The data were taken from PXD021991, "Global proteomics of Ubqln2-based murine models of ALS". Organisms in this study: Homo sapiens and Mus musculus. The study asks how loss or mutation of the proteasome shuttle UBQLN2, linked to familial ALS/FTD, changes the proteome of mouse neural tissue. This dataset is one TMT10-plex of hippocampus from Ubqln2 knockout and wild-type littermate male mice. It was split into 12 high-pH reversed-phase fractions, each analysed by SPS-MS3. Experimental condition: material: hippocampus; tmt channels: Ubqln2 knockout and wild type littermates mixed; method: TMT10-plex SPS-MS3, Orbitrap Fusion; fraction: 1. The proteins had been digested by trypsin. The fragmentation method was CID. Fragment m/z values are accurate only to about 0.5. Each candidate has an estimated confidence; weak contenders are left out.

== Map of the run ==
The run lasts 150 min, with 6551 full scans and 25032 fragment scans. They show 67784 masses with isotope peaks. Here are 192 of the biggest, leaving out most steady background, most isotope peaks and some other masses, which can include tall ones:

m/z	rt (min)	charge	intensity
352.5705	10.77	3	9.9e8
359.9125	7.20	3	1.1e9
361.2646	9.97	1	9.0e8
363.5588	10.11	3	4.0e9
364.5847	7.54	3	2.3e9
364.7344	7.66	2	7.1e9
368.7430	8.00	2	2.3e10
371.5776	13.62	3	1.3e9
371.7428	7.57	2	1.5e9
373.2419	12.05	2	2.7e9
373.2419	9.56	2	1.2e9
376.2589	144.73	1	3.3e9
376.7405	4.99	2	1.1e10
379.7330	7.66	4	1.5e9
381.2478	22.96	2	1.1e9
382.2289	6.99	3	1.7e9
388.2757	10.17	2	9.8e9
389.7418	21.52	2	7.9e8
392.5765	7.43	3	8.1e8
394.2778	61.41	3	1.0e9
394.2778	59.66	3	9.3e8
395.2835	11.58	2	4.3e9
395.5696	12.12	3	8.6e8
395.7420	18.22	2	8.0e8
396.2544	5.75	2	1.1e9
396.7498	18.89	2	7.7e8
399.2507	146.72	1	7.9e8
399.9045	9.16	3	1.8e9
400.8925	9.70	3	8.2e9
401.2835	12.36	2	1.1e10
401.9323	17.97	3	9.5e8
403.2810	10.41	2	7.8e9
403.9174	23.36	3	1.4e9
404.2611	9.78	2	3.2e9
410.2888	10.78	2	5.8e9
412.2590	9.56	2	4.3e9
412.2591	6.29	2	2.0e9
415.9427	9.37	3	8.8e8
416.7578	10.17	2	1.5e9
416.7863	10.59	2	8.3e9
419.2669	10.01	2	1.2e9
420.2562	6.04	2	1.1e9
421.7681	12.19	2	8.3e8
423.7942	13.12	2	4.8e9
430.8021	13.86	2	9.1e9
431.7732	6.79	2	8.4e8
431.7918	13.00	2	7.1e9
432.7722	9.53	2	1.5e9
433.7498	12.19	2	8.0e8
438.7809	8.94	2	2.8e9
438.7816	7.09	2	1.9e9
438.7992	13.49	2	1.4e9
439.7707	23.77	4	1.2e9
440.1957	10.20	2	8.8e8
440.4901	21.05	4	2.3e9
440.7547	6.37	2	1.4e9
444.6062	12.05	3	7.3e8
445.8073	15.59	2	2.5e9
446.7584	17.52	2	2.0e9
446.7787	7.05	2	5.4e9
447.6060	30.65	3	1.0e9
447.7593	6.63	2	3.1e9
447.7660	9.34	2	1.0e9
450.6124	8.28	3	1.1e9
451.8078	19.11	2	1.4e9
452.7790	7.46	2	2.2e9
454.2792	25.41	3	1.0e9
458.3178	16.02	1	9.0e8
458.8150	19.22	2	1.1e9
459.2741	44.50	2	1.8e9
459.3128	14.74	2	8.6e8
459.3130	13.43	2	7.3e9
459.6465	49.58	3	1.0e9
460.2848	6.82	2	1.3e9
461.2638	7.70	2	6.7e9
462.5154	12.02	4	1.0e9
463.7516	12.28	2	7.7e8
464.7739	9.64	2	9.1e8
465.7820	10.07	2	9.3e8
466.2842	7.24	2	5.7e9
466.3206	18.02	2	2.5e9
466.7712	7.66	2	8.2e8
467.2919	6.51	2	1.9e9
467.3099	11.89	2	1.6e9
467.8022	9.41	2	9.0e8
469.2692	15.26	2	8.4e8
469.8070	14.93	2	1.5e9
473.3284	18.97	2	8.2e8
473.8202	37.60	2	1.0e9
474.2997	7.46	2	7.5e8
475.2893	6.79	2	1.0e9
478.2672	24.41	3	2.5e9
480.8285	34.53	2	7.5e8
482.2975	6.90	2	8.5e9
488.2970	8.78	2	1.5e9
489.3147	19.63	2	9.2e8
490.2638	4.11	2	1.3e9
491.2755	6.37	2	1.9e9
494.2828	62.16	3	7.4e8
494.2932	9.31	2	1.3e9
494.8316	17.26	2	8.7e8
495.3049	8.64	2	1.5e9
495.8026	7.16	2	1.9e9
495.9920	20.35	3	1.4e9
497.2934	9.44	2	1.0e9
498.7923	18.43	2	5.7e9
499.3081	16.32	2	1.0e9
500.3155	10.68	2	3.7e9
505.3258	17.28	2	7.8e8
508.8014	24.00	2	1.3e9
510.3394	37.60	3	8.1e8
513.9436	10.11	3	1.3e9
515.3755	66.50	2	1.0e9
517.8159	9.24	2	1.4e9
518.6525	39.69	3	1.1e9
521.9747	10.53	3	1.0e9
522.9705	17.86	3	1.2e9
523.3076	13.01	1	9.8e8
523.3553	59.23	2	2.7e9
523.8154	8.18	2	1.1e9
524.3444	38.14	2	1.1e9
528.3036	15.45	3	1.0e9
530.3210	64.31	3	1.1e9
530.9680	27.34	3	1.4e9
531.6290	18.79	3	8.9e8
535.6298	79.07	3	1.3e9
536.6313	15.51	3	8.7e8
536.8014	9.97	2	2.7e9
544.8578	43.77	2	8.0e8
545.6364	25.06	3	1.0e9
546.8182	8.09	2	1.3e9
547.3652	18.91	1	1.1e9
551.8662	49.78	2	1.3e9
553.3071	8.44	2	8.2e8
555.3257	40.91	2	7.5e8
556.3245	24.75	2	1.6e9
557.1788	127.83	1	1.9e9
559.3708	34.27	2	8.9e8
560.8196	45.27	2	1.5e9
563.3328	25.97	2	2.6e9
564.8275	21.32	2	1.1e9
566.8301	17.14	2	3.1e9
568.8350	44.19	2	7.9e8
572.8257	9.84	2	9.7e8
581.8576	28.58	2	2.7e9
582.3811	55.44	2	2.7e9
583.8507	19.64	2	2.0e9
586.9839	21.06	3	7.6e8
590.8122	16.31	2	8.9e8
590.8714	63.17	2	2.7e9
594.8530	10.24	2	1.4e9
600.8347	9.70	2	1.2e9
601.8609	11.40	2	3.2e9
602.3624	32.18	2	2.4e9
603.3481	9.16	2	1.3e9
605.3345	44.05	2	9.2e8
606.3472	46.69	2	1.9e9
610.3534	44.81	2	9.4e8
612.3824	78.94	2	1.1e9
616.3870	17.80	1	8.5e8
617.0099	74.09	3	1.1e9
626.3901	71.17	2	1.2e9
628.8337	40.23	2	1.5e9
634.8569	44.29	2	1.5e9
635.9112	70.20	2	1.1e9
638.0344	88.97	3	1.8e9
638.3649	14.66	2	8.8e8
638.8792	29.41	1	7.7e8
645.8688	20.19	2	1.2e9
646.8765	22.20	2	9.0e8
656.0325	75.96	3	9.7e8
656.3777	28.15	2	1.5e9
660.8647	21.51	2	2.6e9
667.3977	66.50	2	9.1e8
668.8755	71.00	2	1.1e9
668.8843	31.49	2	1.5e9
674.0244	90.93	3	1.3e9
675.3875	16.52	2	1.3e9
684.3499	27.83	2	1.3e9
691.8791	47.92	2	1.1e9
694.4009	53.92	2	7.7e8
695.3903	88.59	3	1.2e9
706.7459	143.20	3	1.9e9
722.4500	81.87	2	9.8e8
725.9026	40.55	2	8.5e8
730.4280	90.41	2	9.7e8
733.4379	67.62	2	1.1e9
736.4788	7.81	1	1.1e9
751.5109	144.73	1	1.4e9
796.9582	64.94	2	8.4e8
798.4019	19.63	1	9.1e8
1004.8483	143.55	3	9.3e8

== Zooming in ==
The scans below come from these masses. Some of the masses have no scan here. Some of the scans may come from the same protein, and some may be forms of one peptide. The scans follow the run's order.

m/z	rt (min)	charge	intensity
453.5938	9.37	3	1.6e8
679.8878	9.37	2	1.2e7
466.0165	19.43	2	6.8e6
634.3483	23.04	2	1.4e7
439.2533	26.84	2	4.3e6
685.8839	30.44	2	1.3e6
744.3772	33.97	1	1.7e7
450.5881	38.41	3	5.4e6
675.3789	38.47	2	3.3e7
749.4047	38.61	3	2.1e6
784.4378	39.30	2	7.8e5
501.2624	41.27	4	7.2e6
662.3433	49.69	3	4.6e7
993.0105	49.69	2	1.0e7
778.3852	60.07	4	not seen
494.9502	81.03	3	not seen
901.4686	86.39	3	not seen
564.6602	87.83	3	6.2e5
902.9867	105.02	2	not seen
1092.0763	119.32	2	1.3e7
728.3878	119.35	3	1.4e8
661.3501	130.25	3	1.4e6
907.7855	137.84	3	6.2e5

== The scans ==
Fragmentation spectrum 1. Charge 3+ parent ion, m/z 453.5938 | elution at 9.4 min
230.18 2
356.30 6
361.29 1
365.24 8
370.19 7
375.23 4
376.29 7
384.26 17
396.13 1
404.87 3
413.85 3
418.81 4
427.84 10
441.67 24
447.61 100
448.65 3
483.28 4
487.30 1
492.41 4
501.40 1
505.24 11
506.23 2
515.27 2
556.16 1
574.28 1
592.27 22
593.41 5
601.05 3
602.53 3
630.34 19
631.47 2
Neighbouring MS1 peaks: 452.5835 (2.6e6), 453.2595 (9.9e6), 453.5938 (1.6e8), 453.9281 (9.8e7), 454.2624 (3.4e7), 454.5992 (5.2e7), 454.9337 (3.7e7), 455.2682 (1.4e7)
Shortlist:
- (tmt)-TIADHSEK(tmt) | 99%
Protein: Rho GTPase-activating protein 23 (Arhgap23, Q69ZH9)
Ion assignments: y1 +K(tmt) = 376.29, y2 +E = 505.24, y3 +S = 592.27, y4++ +H = 365.24, b3 +(tmt)-TIA = 515.27, b4 +D = 630.34, b5++ +H = 384.26, b6++ +S = 427.84, b7++ +E = 492.41, b5-H2O++ = 375.23, b7-H2O++ = 483.28, parent-H2O+++ = 447.61, y2 isotope = 506.23, y3 isotope = 593.41, b4 isotope = 631.47

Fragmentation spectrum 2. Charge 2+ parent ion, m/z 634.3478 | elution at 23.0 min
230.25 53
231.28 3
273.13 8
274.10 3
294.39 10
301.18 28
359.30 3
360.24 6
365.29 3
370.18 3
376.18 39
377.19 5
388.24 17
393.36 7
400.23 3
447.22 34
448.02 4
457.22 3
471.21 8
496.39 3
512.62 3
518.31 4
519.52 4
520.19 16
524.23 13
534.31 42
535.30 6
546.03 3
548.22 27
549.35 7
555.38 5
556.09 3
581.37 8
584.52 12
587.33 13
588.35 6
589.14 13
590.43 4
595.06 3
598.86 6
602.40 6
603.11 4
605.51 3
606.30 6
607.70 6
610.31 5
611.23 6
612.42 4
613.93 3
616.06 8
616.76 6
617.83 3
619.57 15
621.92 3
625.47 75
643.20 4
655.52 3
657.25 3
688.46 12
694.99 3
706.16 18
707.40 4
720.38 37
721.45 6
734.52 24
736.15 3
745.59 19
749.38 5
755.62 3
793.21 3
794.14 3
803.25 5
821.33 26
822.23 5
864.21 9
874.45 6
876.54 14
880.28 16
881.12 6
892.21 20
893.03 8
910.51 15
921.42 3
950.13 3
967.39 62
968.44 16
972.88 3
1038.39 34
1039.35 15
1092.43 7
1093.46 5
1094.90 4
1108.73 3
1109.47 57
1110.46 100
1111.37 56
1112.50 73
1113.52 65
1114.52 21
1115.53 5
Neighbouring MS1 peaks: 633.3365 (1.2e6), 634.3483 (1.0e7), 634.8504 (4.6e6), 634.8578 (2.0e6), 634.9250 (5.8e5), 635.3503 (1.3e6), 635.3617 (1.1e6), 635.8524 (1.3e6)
Shortlist:
- (tmt)-ASC(cam)WSAK(tmt) | 99%
Protein: Myosin XVIIIA (Myo18a, E9QAX2)
Ion assignments: y1 +K(tmt) = 376.18, y2 +A = 447.22, y3 +S = 534.31, y4 +W = 720.38, y5 +C(cam) = 880.28, y6 +S = 967.39, b1 +(tmt)-A = 301.18, b2 +S = 388.24, b3 +C(cam) = 548.22, b5 +WS = 821.33, b2-H2O = 370.18, b5-H2O = 803.25, b6-H2O = 874.45, a1 = 273.13, a2 = 360.24, a3 = 520.19, parent-H2O++ = 625.47, y1 isotope = 377.19, y3 isotope = 535.30, b3 isotope = 549.35, y4 isotope = 721.45, b5 isotope = 822.23, y5 isotope = 881.12, y6 isotope = 968.44

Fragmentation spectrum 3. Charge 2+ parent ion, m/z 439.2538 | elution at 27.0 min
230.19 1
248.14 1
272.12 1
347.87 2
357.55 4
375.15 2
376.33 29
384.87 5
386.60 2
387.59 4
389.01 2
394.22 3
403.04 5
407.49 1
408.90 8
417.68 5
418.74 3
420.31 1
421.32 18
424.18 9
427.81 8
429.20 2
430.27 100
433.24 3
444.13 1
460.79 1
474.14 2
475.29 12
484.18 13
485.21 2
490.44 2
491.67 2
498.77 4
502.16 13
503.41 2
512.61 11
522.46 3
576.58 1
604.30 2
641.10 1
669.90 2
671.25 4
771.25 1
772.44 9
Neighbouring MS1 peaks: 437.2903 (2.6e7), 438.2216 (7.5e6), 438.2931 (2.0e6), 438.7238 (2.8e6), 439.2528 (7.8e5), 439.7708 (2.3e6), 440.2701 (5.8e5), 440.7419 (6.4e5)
Shortlist: unassigned

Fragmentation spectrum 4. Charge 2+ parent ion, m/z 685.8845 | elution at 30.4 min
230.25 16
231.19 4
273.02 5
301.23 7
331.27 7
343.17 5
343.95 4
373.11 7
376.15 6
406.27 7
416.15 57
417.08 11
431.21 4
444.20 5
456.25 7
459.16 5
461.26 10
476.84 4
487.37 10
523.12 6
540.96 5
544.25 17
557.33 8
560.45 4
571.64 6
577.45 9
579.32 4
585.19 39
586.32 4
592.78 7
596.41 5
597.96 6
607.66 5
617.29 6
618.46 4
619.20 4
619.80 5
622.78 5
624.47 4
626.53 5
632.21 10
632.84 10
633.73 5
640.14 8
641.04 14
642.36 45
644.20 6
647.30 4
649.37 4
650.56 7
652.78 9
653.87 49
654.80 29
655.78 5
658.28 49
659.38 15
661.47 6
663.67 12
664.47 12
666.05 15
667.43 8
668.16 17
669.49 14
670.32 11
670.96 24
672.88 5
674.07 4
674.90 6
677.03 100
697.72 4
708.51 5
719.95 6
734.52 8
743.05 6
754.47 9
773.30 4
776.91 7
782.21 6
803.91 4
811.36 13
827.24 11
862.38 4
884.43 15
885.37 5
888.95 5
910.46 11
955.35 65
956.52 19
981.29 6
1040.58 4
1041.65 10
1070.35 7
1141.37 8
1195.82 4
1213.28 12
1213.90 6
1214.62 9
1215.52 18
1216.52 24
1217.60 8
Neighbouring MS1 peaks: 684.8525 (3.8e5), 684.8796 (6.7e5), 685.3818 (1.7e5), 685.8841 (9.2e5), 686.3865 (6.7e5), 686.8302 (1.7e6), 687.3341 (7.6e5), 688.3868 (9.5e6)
Shortlist:
- (tmt)-ADAGPLGVAGSAR | 99%
Protein: Protein phosphatase 1 regulatory subunit 3E (Ppp1r3e, Q8BRJ4)
Ion assignments: y5 = 461.26, y7 +GV = 617.29, y10 +GPL = 884.43, y11 +A = 955.35, b1 +(tmt)-A = 301.23, b2 +D = 416.15, b4 +AG = 544.25, b6 +PL = 754.47, b7 +G = 811.36, b8 +V = 910.46, y4-NH3 = 373.11, y5-NH3 = 444.20, a3 = 459.16, parent-H2O++ = 677.03, b2 isotope = 417.08, y10 isotope = 885.37, y11 isotope = 956.52

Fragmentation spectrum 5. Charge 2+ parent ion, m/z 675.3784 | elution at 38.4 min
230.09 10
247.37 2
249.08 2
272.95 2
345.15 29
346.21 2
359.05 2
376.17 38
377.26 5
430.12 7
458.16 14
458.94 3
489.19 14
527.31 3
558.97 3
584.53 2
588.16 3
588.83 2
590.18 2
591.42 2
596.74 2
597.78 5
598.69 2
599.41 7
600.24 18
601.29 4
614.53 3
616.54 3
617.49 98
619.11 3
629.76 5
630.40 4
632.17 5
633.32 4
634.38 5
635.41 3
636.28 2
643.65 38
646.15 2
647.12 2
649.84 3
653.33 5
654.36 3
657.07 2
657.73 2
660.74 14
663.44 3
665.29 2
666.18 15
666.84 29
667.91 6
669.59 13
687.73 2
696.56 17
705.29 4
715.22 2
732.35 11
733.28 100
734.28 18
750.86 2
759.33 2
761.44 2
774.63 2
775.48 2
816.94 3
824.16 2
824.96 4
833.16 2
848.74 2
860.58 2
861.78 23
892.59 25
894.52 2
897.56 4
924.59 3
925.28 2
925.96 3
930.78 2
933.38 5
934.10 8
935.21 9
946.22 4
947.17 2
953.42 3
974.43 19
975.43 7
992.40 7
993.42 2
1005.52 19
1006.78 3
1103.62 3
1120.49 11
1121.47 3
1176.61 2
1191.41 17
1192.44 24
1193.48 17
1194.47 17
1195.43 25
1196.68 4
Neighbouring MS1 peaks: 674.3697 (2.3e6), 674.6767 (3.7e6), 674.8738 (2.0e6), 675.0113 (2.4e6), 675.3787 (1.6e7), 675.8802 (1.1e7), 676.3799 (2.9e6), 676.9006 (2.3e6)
Shortlist:
- (tmt)-DIC(cam)DQIK(tmt) | 99%
Protein: Sorbin and SH3 domain-containing protein 2 (Sorbs2, Q3UTJ2)
Ion assignments: y1 +K(tmt) = 376.17, y2 +I = 489.19, y3 +Q = 617.49, y4 +D = 732.35, y5 +C(cam) = 892.59, y6 +I = 1005.52, b1 +(tmt)-D = 345.15, b2 +I = 458.16, b4 +C(cam)D = 733.28, b6 +QI = 974.43, y3-H2O = 599.41, b3-H2O = 600.24, a3 = 590.18, parent-H2O++ = 666.18, y1 isotope = 377.26, b3-H2O isotope = 601.29, b4 isotope = 734.28, b6 isotope = 975.43

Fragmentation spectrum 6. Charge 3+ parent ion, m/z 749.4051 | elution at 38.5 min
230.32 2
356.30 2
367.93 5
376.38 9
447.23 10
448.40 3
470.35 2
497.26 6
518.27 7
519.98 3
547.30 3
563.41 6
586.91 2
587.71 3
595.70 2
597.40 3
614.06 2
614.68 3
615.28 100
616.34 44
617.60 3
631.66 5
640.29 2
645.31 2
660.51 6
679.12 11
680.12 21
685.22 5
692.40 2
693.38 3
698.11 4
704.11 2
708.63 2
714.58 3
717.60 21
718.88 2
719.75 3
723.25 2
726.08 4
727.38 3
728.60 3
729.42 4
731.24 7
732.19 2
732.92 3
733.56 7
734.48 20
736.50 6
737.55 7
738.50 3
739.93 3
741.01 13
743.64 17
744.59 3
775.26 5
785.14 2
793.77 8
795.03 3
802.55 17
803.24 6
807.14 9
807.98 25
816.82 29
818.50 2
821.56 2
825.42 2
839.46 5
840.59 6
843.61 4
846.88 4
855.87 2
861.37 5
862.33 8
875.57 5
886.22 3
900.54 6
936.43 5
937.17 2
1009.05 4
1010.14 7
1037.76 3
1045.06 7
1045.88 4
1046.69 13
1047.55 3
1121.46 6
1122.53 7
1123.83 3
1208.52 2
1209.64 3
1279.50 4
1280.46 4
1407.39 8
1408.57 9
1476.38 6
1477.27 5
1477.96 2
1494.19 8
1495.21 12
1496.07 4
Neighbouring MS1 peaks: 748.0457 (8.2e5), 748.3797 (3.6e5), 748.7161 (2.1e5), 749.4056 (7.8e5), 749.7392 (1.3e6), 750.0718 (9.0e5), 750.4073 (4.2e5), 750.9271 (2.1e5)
Shortlist:
- (tmt)-PGLYNSPYSAQSHPAAK(tmt) | 99%
Protein: Sorbin and SH3 domain-containing protein 2 (Sorbs2, Q3UTJ2)
Ion assignments: y1 +K(tmt) = 376.38, y2 +A = 447.23, y3 +A = 518.27, y4 +P = 615.28, y6 +SH = 839.46, y9++ +SAQ = 563.41, y11++ +PY = 693.38, y14++ +YNS = 875.57, b3 +(tmt)-PGL = 497.26, b6 +YNS = 861.37, b8 +PY = 1121.46, b9 +S = 1208.52, b10 +A = 1279.50, b13++ +QSH = 816.82, b15++ +PA = 900.54, y5-H2O = 734.48, parent-H2O+++ = 743.64, y2 isotope = 448.40, y4 isotope = 616.34

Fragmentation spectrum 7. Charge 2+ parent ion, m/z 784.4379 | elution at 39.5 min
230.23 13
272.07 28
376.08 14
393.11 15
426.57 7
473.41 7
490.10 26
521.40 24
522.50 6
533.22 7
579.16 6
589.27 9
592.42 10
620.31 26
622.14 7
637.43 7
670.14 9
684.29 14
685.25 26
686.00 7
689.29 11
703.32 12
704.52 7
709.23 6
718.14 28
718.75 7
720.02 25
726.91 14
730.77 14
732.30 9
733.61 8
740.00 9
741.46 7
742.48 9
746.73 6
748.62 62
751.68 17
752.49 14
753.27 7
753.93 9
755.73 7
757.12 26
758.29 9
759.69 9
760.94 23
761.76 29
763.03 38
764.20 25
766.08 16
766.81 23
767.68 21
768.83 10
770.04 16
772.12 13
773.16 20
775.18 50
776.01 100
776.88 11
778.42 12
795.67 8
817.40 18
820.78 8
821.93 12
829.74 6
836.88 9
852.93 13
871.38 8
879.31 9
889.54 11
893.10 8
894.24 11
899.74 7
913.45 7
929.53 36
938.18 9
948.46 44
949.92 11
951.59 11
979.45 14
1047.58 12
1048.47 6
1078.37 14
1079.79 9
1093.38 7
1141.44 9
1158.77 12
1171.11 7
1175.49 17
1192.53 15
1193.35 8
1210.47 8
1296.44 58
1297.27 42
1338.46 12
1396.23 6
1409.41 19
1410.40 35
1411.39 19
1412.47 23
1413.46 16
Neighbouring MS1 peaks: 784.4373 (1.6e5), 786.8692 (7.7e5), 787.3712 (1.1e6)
Shortlist:
- (tmt)-YQVMNNVNK(tmt) | 99%
Protein: Anoctamin-6 (Ano6, Q6P9J9)
Ion assignments: y1 +K(tmt) = 376.08, y2 +N = 490.10, y3 +V = 589.27, y4 +N = 703.32, y5 +N = 817.40, y6 +M = 948.46, y7 +V = 1047.58, b1 +(tmt)-Y = 393.11, b2 +Q = 521.40, b3 +V = 620.31, b6 +MNN = 979.45, b7 +V = 1078.37, b8 +N = 1192.53, a3 = 592.42, y8 or b8-NH3 = 1175.49, parent-H2O++ = 775.18, b2 isotope = 522.50, y7 isotope = 1048.47, b8 isotope = 1193.35

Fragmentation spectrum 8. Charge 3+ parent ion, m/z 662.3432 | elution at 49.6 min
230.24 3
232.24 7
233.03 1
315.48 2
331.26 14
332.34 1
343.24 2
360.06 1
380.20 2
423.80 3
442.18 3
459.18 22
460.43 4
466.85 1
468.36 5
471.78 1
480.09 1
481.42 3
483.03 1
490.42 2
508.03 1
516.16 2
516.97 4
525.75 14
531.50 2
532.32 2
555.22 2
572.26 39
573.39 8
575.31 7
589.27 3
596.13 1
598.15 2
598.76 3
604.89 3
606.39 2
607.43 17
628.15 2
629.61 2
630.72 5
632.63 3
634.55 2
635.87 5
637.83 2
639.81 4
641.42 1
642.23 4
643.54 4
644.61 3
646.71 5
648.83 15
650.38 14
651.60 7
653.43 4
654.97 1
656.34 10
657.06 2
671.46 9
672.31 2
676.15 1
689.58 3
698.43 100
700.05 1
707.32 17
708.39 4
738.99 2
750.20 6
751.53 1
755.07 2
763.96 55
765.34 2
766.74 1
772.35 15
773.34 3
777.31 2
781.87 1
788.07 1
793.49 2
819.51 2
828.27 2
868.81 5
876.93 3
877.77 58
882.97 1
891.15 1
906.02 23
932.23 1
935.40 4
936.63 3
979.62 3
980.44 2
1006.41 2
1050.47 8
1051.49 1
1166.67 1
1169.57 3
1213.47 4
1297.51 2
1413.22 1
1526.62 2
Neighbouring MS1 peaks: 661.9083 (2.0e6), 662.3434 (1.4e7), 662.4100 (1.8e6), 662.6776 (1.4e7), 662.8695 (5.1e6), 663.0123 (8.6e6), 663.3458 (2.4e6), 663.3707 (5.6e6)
Shortlist:
- (tmt)-SSGAGSTSDAYTVIQVGR | 99%
Protein: Rab11 family-interacting protein 5 (Rab11fip5, Q6ZQ33)
Ion assignments: y2 +GR = 232.24, y3 +V = 331.26, y4 +Q = 459.18, y4++ = 230.24, y5 +I = 572.26, y6 +V = 671.46, y7 +T = 772.35, y8 +Y = 935.40, y8++ = 468.36, y11++ +SDA = 604.89, b5 = 589.27, b9 = 979.62, b10 +A = 1050.47, b10++ = 525.75, b11 +Y = 1213.47, b11++ = 607.43, b13++ +TV = 707.32, b14++ +I = 763.96, b16++ +QV = 877.77, b17++ +G = 906.02, y4-NH3 = 442.18, y6-H2O = 653.43, b9-H2O++ = 481.42, b12-H2O++ = 648.83, b13-H2O++ = 698.43, parent-H2O+++ = 656.34, y5 isotope = 573.39, y6 isotope = 672.31, y7 isotope = 773.34, b9 isotope = 980.44, b10 isotope = 1051.49

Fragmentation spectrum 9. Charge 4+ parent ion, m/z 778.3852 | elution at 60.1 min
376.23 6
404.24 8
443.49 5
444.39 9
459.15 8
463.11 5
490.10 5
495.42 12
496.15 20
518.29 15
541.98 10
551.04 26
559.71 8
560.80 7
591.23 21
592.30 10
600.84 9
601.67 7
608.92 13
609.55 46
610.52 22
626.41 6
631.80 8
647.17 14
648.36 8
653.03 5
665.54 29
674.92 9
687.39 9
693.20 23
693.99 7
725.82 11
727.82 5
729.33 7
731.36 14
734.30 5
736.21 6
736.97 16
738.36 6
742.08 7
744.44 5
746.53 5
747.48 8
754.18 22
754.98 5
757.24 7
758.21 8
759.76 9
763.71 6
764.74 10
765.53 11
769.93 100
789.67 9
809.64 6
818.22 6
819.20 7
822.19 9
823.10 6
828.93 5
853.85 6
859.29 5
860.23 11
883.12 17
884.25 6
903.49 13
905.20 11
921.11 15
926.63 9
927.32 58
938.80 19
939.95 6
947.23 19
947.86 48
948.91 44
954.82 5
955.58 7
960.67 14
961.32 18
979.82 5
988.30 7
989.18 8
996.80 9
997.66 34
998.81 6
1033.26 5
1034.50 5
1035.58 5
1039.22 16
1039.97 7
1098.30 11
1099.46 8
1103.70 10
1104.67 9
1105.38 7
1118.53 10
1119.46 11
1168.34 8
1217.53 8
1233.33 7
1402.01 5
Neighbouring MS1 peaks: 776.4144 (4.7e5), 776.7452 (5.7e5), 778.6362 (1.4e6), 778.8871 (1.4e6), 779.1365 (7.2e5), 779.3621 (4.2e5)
Shortlist:
- (tmt)-LFTPTNSQVEEEDK(tmt)EEEENATGR | 99%
Protein: Rab11 family-interacting protein 5 (Rab11fip5, Q6ZQ33)
Ion assignments: y4 = 404.24, y5 +N = 518.29, y6 +E = 647.17, y8 +EE = 905.20, y9 +E = 1034.50, y11++ +DK(tmt) = 754.18, y13++ +EE = 883.12, y14++ +E = 947.86, y15++ +V = 996.80, b3 +(tmt)-LFT = 591.23, b6 +PTN = 903.49, b8 +SQ = 1118.53, b9 +V = 1217.53, b9++ = 609.55, b11++ +EE = 738.36, b13++ +ED = 860.23, b14++ +K(tmt) = 1039.22, b15++ +E = 1103.70, y7-H2O = 758.21, b3 isotope = 592.30

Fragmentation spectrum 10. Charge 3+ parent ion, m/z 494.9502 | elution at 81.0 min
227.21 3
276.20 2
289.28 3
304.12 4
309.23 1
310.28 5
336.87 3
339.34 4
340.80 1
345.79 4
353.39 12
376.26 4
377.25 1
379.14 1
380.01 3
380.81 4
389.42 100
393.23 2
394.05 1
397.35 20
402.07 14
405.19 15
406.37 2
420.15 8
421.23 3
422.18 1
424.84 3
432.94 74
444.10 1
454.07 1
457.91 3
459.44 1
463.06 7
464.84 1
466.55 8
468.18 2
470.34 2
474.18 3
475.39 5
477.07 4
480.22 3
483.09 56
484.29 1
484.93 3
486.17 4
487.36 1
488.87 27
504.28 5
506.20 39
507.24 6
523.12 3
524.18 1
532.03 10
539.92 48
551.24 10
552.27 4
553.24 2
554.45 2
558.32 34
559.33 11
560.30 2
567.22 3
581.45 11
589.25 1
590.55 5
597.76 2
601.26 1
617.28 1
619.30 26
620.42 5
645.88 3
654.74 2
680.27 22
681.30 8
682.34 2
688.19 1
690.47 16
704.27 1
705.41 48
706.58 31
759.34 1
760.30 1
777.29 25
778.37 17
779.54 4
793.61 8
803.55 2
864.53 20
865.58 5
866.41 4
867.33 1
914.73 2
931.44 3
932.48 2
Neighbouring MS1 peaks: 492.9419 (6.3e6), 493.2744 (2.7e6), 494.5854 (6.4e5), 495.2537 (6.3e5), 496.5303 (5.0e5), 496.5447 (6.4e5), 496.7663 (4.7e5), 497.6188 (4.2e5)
Shortlist:
- (tmt)-SSYLLAITTER | 99%
Protein: Rho GTPase-activating protein 23 (Arhgap23, Q69ZH9)
Ion assignments: y2 +ER = 304.12, y3 +T = 405.19, y4 +T = 506.20, y5 +I = 619.30, y5++ = 310.28, y6 +A = 690.47, y6++ = 345.79, y7++ +L = 402.07, b3 +(tmt)-SSY = 567.22, b4 +L = 680.27, b5++ +L = 397.35, b6 +A = 864.53, b6++ = 432.94, b8++ +IT = 539.92, b9-H2O++ = 581.45, a1 = 289.28, a2 = 376.26, y3 isotope = 406.37, y4 isotope = 507.24, y5 isotope = 620.42, b4 isotope = 681.30, b6 isotope = 865.58

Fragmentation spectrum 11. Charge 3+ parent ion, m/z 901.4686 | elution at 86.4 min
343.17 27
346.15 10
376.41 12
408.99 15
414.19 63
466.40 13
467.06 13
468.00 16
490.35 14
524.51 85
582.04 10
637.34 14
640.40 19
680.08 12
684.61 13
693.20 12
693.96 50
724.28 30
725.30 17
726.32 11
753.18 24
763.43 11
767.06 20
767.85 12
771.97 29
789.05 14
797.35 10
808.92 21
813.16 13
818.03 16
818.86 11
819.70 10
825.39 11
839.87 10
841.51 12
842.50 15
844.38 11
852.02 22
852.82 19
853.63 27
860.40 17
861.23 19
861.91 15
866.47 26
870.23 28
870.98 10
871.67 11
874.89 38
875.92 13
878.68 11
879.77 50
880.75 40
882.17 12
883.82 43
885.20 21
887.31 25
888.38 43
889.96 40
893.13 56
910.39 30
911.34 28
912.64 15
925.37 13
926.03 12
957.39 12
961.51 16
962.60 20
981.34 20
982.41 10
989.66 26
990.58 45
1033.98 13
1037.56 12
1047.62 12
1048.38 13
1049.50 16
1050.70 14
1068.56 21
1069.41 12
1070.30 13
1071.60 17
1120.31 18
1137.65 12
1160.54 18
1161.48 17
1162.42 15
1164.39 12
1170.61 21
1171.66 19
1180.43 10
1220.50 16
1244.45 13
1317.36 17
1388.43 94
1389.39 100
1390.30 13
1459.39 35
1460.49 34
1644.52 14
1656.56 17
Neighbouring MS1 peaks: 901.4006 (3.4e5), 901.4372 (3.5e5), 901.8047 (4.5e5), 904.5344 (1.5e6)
Shortlist:
- (tmt)-DK(tmt)DDDLPQ(deam)FTSAGESFNK(tmt) | 60%
- (tmt)-DK(tmt)DDDLPQFTSAGESFNK(tmt) with an M+1 precursor | 20%
Protein: Cytosol aminopeptidase (Lap3, Q9CPY7), if the peptide is right
Ion assignments for the first candidate: y2 +NK(tmt) = 490.35, y3 +F = 637.34, y4 +S = 724.28, y6 +GE = 910.39, y7 +A = 981.34, y8 +S = 1068.56, y12++ = 771.97, b5 = 1047.62, b5++ = 524.51, b6 +L = 1160.54, b8++ +PQ(deam) = 693.96, b10++ +FT = 818.03, b13++ +SAG = 925.37, y4 isotope = 725.30, y7 isotope = 982.41, y8 isotope = 1069.41, b6 isotope = 1161.48

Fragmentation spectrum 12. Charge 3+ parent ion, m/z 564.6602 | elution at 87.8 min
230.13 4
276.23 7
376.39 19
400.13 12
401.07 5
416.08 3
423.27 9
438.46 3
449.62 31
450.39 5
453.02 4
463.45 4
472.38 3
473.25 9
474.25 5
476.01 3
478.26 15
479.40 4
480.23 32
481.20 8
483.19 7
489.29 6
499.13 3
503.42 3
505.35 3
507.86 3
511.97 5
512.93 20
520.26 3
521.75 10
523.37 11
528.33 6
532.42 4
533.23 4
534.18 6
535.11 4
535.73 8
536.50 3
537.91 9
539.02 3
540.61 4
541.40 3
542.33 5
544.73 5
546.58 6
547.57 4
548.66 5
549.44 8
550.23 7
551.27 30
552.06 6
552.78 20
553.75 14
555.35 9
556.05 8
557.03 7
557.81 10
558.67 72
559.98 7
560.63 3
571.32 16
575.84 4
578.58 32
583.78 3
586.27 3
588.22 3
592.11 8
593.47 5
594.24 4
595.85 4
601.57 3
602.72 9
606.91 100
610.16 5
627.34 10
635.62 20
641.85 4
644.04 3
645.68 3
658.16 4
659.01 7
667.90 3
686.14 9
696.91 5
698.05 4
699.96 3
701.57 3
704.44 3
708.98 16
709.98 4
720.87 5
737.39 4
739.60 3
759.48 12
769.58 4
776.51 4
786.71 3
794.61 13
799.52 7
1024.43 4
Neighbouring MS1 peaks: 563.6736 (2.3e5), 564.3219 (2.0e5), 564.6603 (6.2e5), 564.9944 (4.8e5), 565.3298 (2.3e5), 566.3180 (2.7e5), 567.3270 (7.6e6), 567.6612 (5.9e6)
Shortlist:
- (tmt)-GGGSVVIVGSVAGFTR | 99%
Protein: Dehydrogenase/reductase SDR family member 4 (Dhrs4, Q99LB2)
Ion assignments: y3 +FTR = 423.27, y4 +G = 480.23, y5 +A = 551.27, y7 +SV = 737.39, y12++ = 602.72, b7 = 799.52, b8++ +V = 449.62, b9++ +G = 478.26, b10++ +S = 521.75, b11++ +V = 571.32, b12++ +A = 606.91, b13++ +G = 635.62, b14++ +F = 708.98, b15++ +T = 759.48, b10-H2O++ = 512.93, parent-H2O+++ = 558.67, y4 isotope = 481.20

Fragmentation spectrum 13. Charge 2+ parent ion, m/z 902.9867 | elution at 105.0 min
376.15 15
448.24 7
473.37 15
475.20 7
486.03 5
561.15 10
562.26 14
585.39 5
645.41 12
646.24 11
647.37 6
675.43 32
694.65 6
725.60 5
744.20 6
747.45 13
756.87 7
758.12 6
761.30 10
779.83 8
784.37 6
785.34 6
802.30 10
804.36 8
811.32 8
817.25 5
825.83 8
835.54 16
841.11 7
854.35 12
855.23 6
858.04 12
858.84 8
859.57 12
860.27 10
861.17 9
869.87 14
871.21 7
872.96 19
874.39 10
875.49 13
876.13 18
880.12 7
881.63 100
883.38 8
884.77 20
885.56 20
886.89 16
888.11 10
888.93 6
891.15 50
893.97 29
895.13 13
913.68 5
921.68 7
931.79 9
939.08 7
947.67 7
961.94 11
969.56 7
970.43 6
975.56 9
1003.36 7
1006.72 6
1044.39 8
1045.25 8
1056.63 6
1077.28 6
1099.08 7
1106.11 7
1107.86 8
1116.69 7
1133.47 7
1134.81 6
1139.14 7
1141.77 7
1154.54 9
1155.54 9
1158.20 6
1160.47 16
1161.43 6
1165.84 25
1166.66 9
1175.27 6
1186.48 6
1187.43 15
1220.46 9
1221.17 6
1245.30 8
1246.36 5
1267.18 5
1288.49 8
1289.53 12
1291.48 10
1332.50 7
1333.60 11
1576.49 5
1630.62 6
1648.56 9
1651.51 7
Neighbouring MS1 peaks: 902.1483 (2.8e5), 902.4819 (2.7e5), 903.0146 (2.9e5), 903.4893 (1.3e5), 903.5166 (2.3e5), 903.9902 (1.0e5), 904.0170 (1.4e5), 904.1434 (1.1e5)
Shortlist:
- (tmt)-GNLASYPIDELVER | 90%
Protein: Threonylcarbamoyladenosine tRNA methylthiotransferase (Cdkal1, Q91WE6)
Ion assignments: y5 = 645.41, y9 = 1133.47, y10 +S = 1220.46, y11 +A = 1291.48, b4 = 585.39, b6 +SY = 835.54, b9 +PID = 1160.47, b10 +E = 1289.53, parent-H2O++ = 893.97, b9 isotope = 1161.43

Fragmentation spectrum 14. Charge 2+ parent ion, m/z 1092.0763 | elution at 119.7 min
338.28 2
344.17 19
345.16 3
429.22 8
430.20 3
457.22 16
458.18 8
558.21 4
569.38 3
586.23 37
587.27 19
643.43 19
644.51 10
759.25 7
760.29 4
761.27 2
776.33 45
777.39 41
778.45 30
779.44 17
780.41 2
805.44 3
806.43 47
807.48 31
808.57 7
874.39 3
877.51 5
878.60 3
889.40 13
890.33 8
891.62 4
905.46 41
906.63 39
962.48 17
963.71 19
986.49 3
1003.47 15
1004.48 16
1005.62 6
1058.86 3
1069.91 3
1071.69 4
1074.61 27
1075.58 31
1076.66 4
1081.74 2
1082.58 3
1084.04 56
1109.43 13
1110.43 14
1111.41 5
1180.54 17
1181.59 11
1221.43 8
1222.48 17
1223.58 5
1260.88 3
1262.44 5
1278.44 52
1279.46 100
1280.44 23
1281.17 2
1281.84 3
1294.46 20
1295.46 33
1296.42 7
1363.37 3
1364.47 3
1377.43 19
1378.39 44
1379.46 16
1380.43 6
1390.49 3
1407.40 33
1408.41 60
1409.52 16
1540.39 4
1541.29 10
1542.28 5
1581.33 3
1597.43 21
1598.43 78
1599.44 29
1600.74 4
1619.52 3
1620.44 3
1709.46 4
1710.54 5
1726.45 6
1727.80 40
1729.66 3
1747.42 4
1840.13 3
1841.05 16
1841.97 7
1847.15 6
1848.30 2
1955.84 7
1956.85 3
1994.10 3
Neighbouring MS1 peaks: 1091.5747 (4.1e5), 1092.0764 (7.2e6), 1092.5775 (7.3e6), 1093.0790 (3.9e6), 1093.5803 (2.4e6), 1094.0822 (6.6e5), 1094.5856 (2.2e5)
Shortlist:
- (tmt)-NLEGYVGFANLPNQVYR | 99%
Protein: Septin-7 (Septin7, O55131)
Ion assignments: y2 +YR = 338.28, y6 = 776.33, y7 +L = 889.40, y8 +N = 1003.47, y9 +A = 1074.61, y10 +F = 1221.43, y11 +G = 1278.44, y12 +V = 1377.43, y14 +GY = 1597.43, b1 +(tmt)-N = 344.17, b2 +L = 457.22, b3 +E = 586.23, b4 +G = 643.43, b5 +Y = 806.43, b6 +V = 905.46, b7 +G = 962.48, b8 +F = 1109.43, b9 +A = 1180.54, b10 +N = 1294.46, b11 +L = 1407.40, y6-NH3 = 759.25, y8-NH3 = 986.49, b3-NH3 = 569.38, b11-NH3 = 1390.49, b13-H2O = 1600.74, b14-NH3 = 1729.66, a2 = 429.22, a3 = 558.21, a6 = 877.51, parent-NH3++ = 1084.04, b3 isotope = 587.27, b4 isotope = 644.51, y6-NH3 isotope = 760.29, b5 isotope = 807.48, y7 isotope = 890.33, b9 isotope = 1181.59

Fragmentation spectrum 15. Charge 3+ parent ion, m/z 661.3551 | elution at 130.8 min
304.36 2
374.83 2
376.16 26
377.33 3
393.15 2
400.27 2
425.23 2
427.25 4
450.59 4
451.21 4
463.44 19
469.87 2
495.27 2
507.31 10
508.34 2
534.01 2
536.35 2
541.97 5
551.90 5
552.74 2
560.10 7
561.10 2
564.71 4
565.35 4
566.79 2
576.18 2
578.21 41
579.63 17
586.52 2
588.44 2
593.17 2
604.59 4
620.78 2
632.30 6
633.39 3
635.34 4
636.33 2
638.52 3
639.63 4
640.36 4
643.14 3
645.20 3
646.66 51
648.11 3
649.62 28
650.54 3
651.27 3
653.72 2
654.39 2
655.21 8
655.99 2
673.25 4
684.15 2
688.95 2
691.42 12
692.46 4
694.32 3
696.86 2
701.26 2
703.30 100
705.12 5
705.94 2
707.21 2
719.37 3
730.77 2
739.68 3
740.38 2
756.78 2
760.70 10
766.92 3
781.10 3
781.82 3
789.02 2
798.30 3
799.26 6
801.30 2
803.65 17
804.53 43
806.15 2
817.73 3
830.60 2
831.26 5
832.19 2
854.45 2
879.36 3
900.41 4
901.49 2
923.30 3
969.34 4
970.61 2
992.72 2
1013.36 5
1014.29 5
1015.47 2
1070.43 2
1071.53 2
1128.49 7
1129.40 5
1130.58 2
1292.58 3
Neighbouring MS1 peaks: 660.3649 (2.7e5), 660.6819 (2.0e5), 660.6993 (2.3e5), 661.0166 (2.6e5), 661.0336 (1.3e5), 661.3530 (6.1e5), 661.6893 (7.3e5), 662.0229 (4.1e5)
Shortlist:
- (tmt)-C(cam)WQPVIDYIDSK(tmt) | 99%
Protein: Septin-7 (Septin7, O55131)
Ion assignments: y1 +K(tmt) = 376.16, y2 +S = 463.44, y3 +D = 578.21, y4 +I = 691.42, y5 +Y = 854.45, y6 +D = 969.34, b5 = 900.41, b6 +I = 1013.36, b6++ = 507.31, b7 +D = 1128.49, b8++ +Y = 646.66, b9++ +I = 703.30, b10++ +D = 760.70, b11++ +S = 803.65, y1 isotope = 377.33, y4 isotope = 692.46, b5 isotope = 901.49, b7 isotope = 1129.40

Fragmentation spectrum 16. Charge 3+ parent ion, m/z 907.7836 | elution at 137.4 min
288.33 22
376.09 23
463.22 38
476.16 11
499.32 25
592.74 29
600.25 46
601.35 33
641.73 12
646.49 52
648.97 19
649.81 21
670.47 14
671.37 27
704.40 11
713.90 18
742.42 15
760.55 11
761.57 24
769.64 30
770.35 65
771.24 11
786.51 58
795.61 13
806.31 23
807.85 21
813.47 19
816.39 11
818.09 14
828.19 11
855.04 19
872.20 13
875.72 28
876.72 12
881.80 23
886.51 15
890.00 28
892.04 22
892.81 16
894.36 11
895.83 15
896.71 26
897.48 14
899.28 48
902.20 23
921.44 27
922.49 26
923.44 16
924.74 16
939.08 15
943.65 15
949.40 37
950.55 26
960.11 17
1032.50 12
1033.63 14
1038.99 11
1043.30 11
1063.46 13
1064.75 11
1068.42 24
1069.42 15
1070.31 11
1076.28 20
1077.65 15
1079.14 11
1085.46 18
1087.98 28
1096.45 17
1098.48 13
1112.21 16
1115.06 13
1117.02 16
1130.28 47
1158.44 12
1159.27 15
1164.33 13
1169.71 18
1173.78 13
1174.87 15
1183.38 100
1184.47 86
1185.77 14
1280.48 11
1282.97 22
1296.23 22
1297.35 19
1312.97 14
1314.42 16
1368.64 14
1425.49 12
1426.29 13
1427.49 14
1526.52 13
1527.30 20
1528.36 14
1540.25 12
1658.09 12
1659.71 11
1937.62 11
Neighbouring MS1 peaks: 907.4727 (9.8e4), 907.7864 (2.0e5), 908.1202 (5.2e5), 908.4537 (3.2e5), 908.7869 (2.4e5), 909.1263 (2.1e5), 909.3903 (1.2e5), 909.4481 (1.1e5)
Shortlist:
- (tmt)-IGVFC(cam)DFDGGQLSFYDAHSK(tmt) | 99%
Protein: FSD1-like protein (Fsd1l, Q8BYN5)
Ion assignments: y1 +K(tmt) = 376.09, y2 +S = 463.22, y3 +H = 600.25, y4 +A = 671.37, y5 +D = 786.51, y6 +Y = 949.40, y7 +F = 1096.45, y17++ = 1112.21, b3 +(tmt)-IGV = 499.32, b4 +F = 646.49, b5 +C(cam) = 806.31, b6 +D = 921.44, b7 +F = 1068.42, b11 = 1425.49, b13++ +LS = 813.47, b18++ = 1130.28, b19++ +S = 1173.78, y12++ or b12++ = 769.64, y8 or b8 = 1183.38, y6 isotope = 950.55, b7 isotope = 1069.42

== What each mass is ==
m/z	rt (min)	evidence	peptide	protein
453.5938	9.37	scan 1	(tmt)-TIADHSEK(tmt)	Arhgap23
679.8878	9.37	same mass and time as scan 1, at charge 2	(tmt)-TIADHSEK(tmt)	Arhgap23
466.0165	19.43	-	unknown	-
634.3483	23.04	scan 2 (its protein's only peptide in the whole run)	(tmt)-ASC(cam)WSAK(tmt)	Myo18a (rests on one peptide)
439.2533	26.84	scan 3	unknown	-
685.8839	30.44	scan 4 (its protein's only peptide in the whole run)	(tmt)-ADAGPLGVAGSAR	Ppp1r3e (rests on one peptide)
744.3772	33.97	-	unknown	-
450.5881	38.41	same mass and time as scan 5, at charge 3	(tmt)-DIC(cam)DQIK(tmt)	Sorbs2
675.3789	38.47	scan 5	(tmt)-DIC(cam)DQIK(tmt)	Sorbs2
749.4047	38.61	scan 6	(tmt)-PGLYNSPYSAQSHPAAK(tmt)	Sorbs2
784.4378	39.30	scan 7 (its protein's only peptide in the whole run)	(tmt)-YQVMNNVNK(tmt)	Ano6 (rests on one peptide)
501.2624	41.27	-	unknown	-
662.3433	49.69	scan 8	(tmt)-SSGAGSTSDAYTVIQVGR	Rab11fip5
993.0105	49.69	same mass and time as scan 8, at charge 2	(tmt)-SSGAGSTSDAYTVIQVGR	Rab11fip5
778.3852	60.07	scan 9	(tmt)-LFTPTNSQVEEEDK(tmt)EEEENATGR	Rab11fip5
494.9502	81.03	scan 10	(tmt)-SSYLLAITTER	Arhgap23
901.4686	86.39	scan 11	(tmt)-DK(tmt)DDDLPQ(deam)FTSAGESFNK(tmt) (uncertain)	Lap3, if the peptide is right
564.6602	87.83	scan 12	(tmt)-GGGSVVIVGSVAGFTR	Dhrs4
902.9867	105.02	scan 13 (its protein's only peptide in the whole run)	(tmt)-GNLASYPIDELVER	Cdkal1 (rests on one peptide)
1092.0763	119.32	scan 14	(tmt)-NLEGYVGFANLPNQVYR	Septin7
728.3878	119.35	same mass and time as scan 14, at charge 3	(tmt)-NLEGYVGFANLPNQVYR	Septin7
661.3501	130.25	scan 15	(tmt)-C(cam)WQPVIDYIDSK(tmt)	Septin7
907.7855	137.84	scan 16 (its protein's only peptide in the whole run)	(tmt)-IGVFC(cam)DFDGGQLSFYDAHSK(tmt)	Fsd1l (rests on one peptide)

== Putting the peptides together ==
- Scans 1 and 10: 2 peptides of Rho GTPase-activating protein 23 (Arhgap23, Q69ZH9). These scans cover residues 606-616 and 1037-1044 of its 1483 residues.
- Scans 5 and 6: 2 peptides of Sorbin and SH3 domain-containing protein 2 (Sorbs2, Q3UTJ2). These scans cover residues 211-227 and 816-822 of its 1180 residues.
- Scans 8 and 9: 2 peptides of Rab11 family-interacting protein 5 (Rab11fip5, Q6ZQ33). These scans cover residues 70-87 and 919-941 of its 1353 residues.
- Scans 14 and 15: 2 peptides of Septin-7 (Septin7, O55131). These scans cover residues 25-41 and 125-136 of its 436 residues.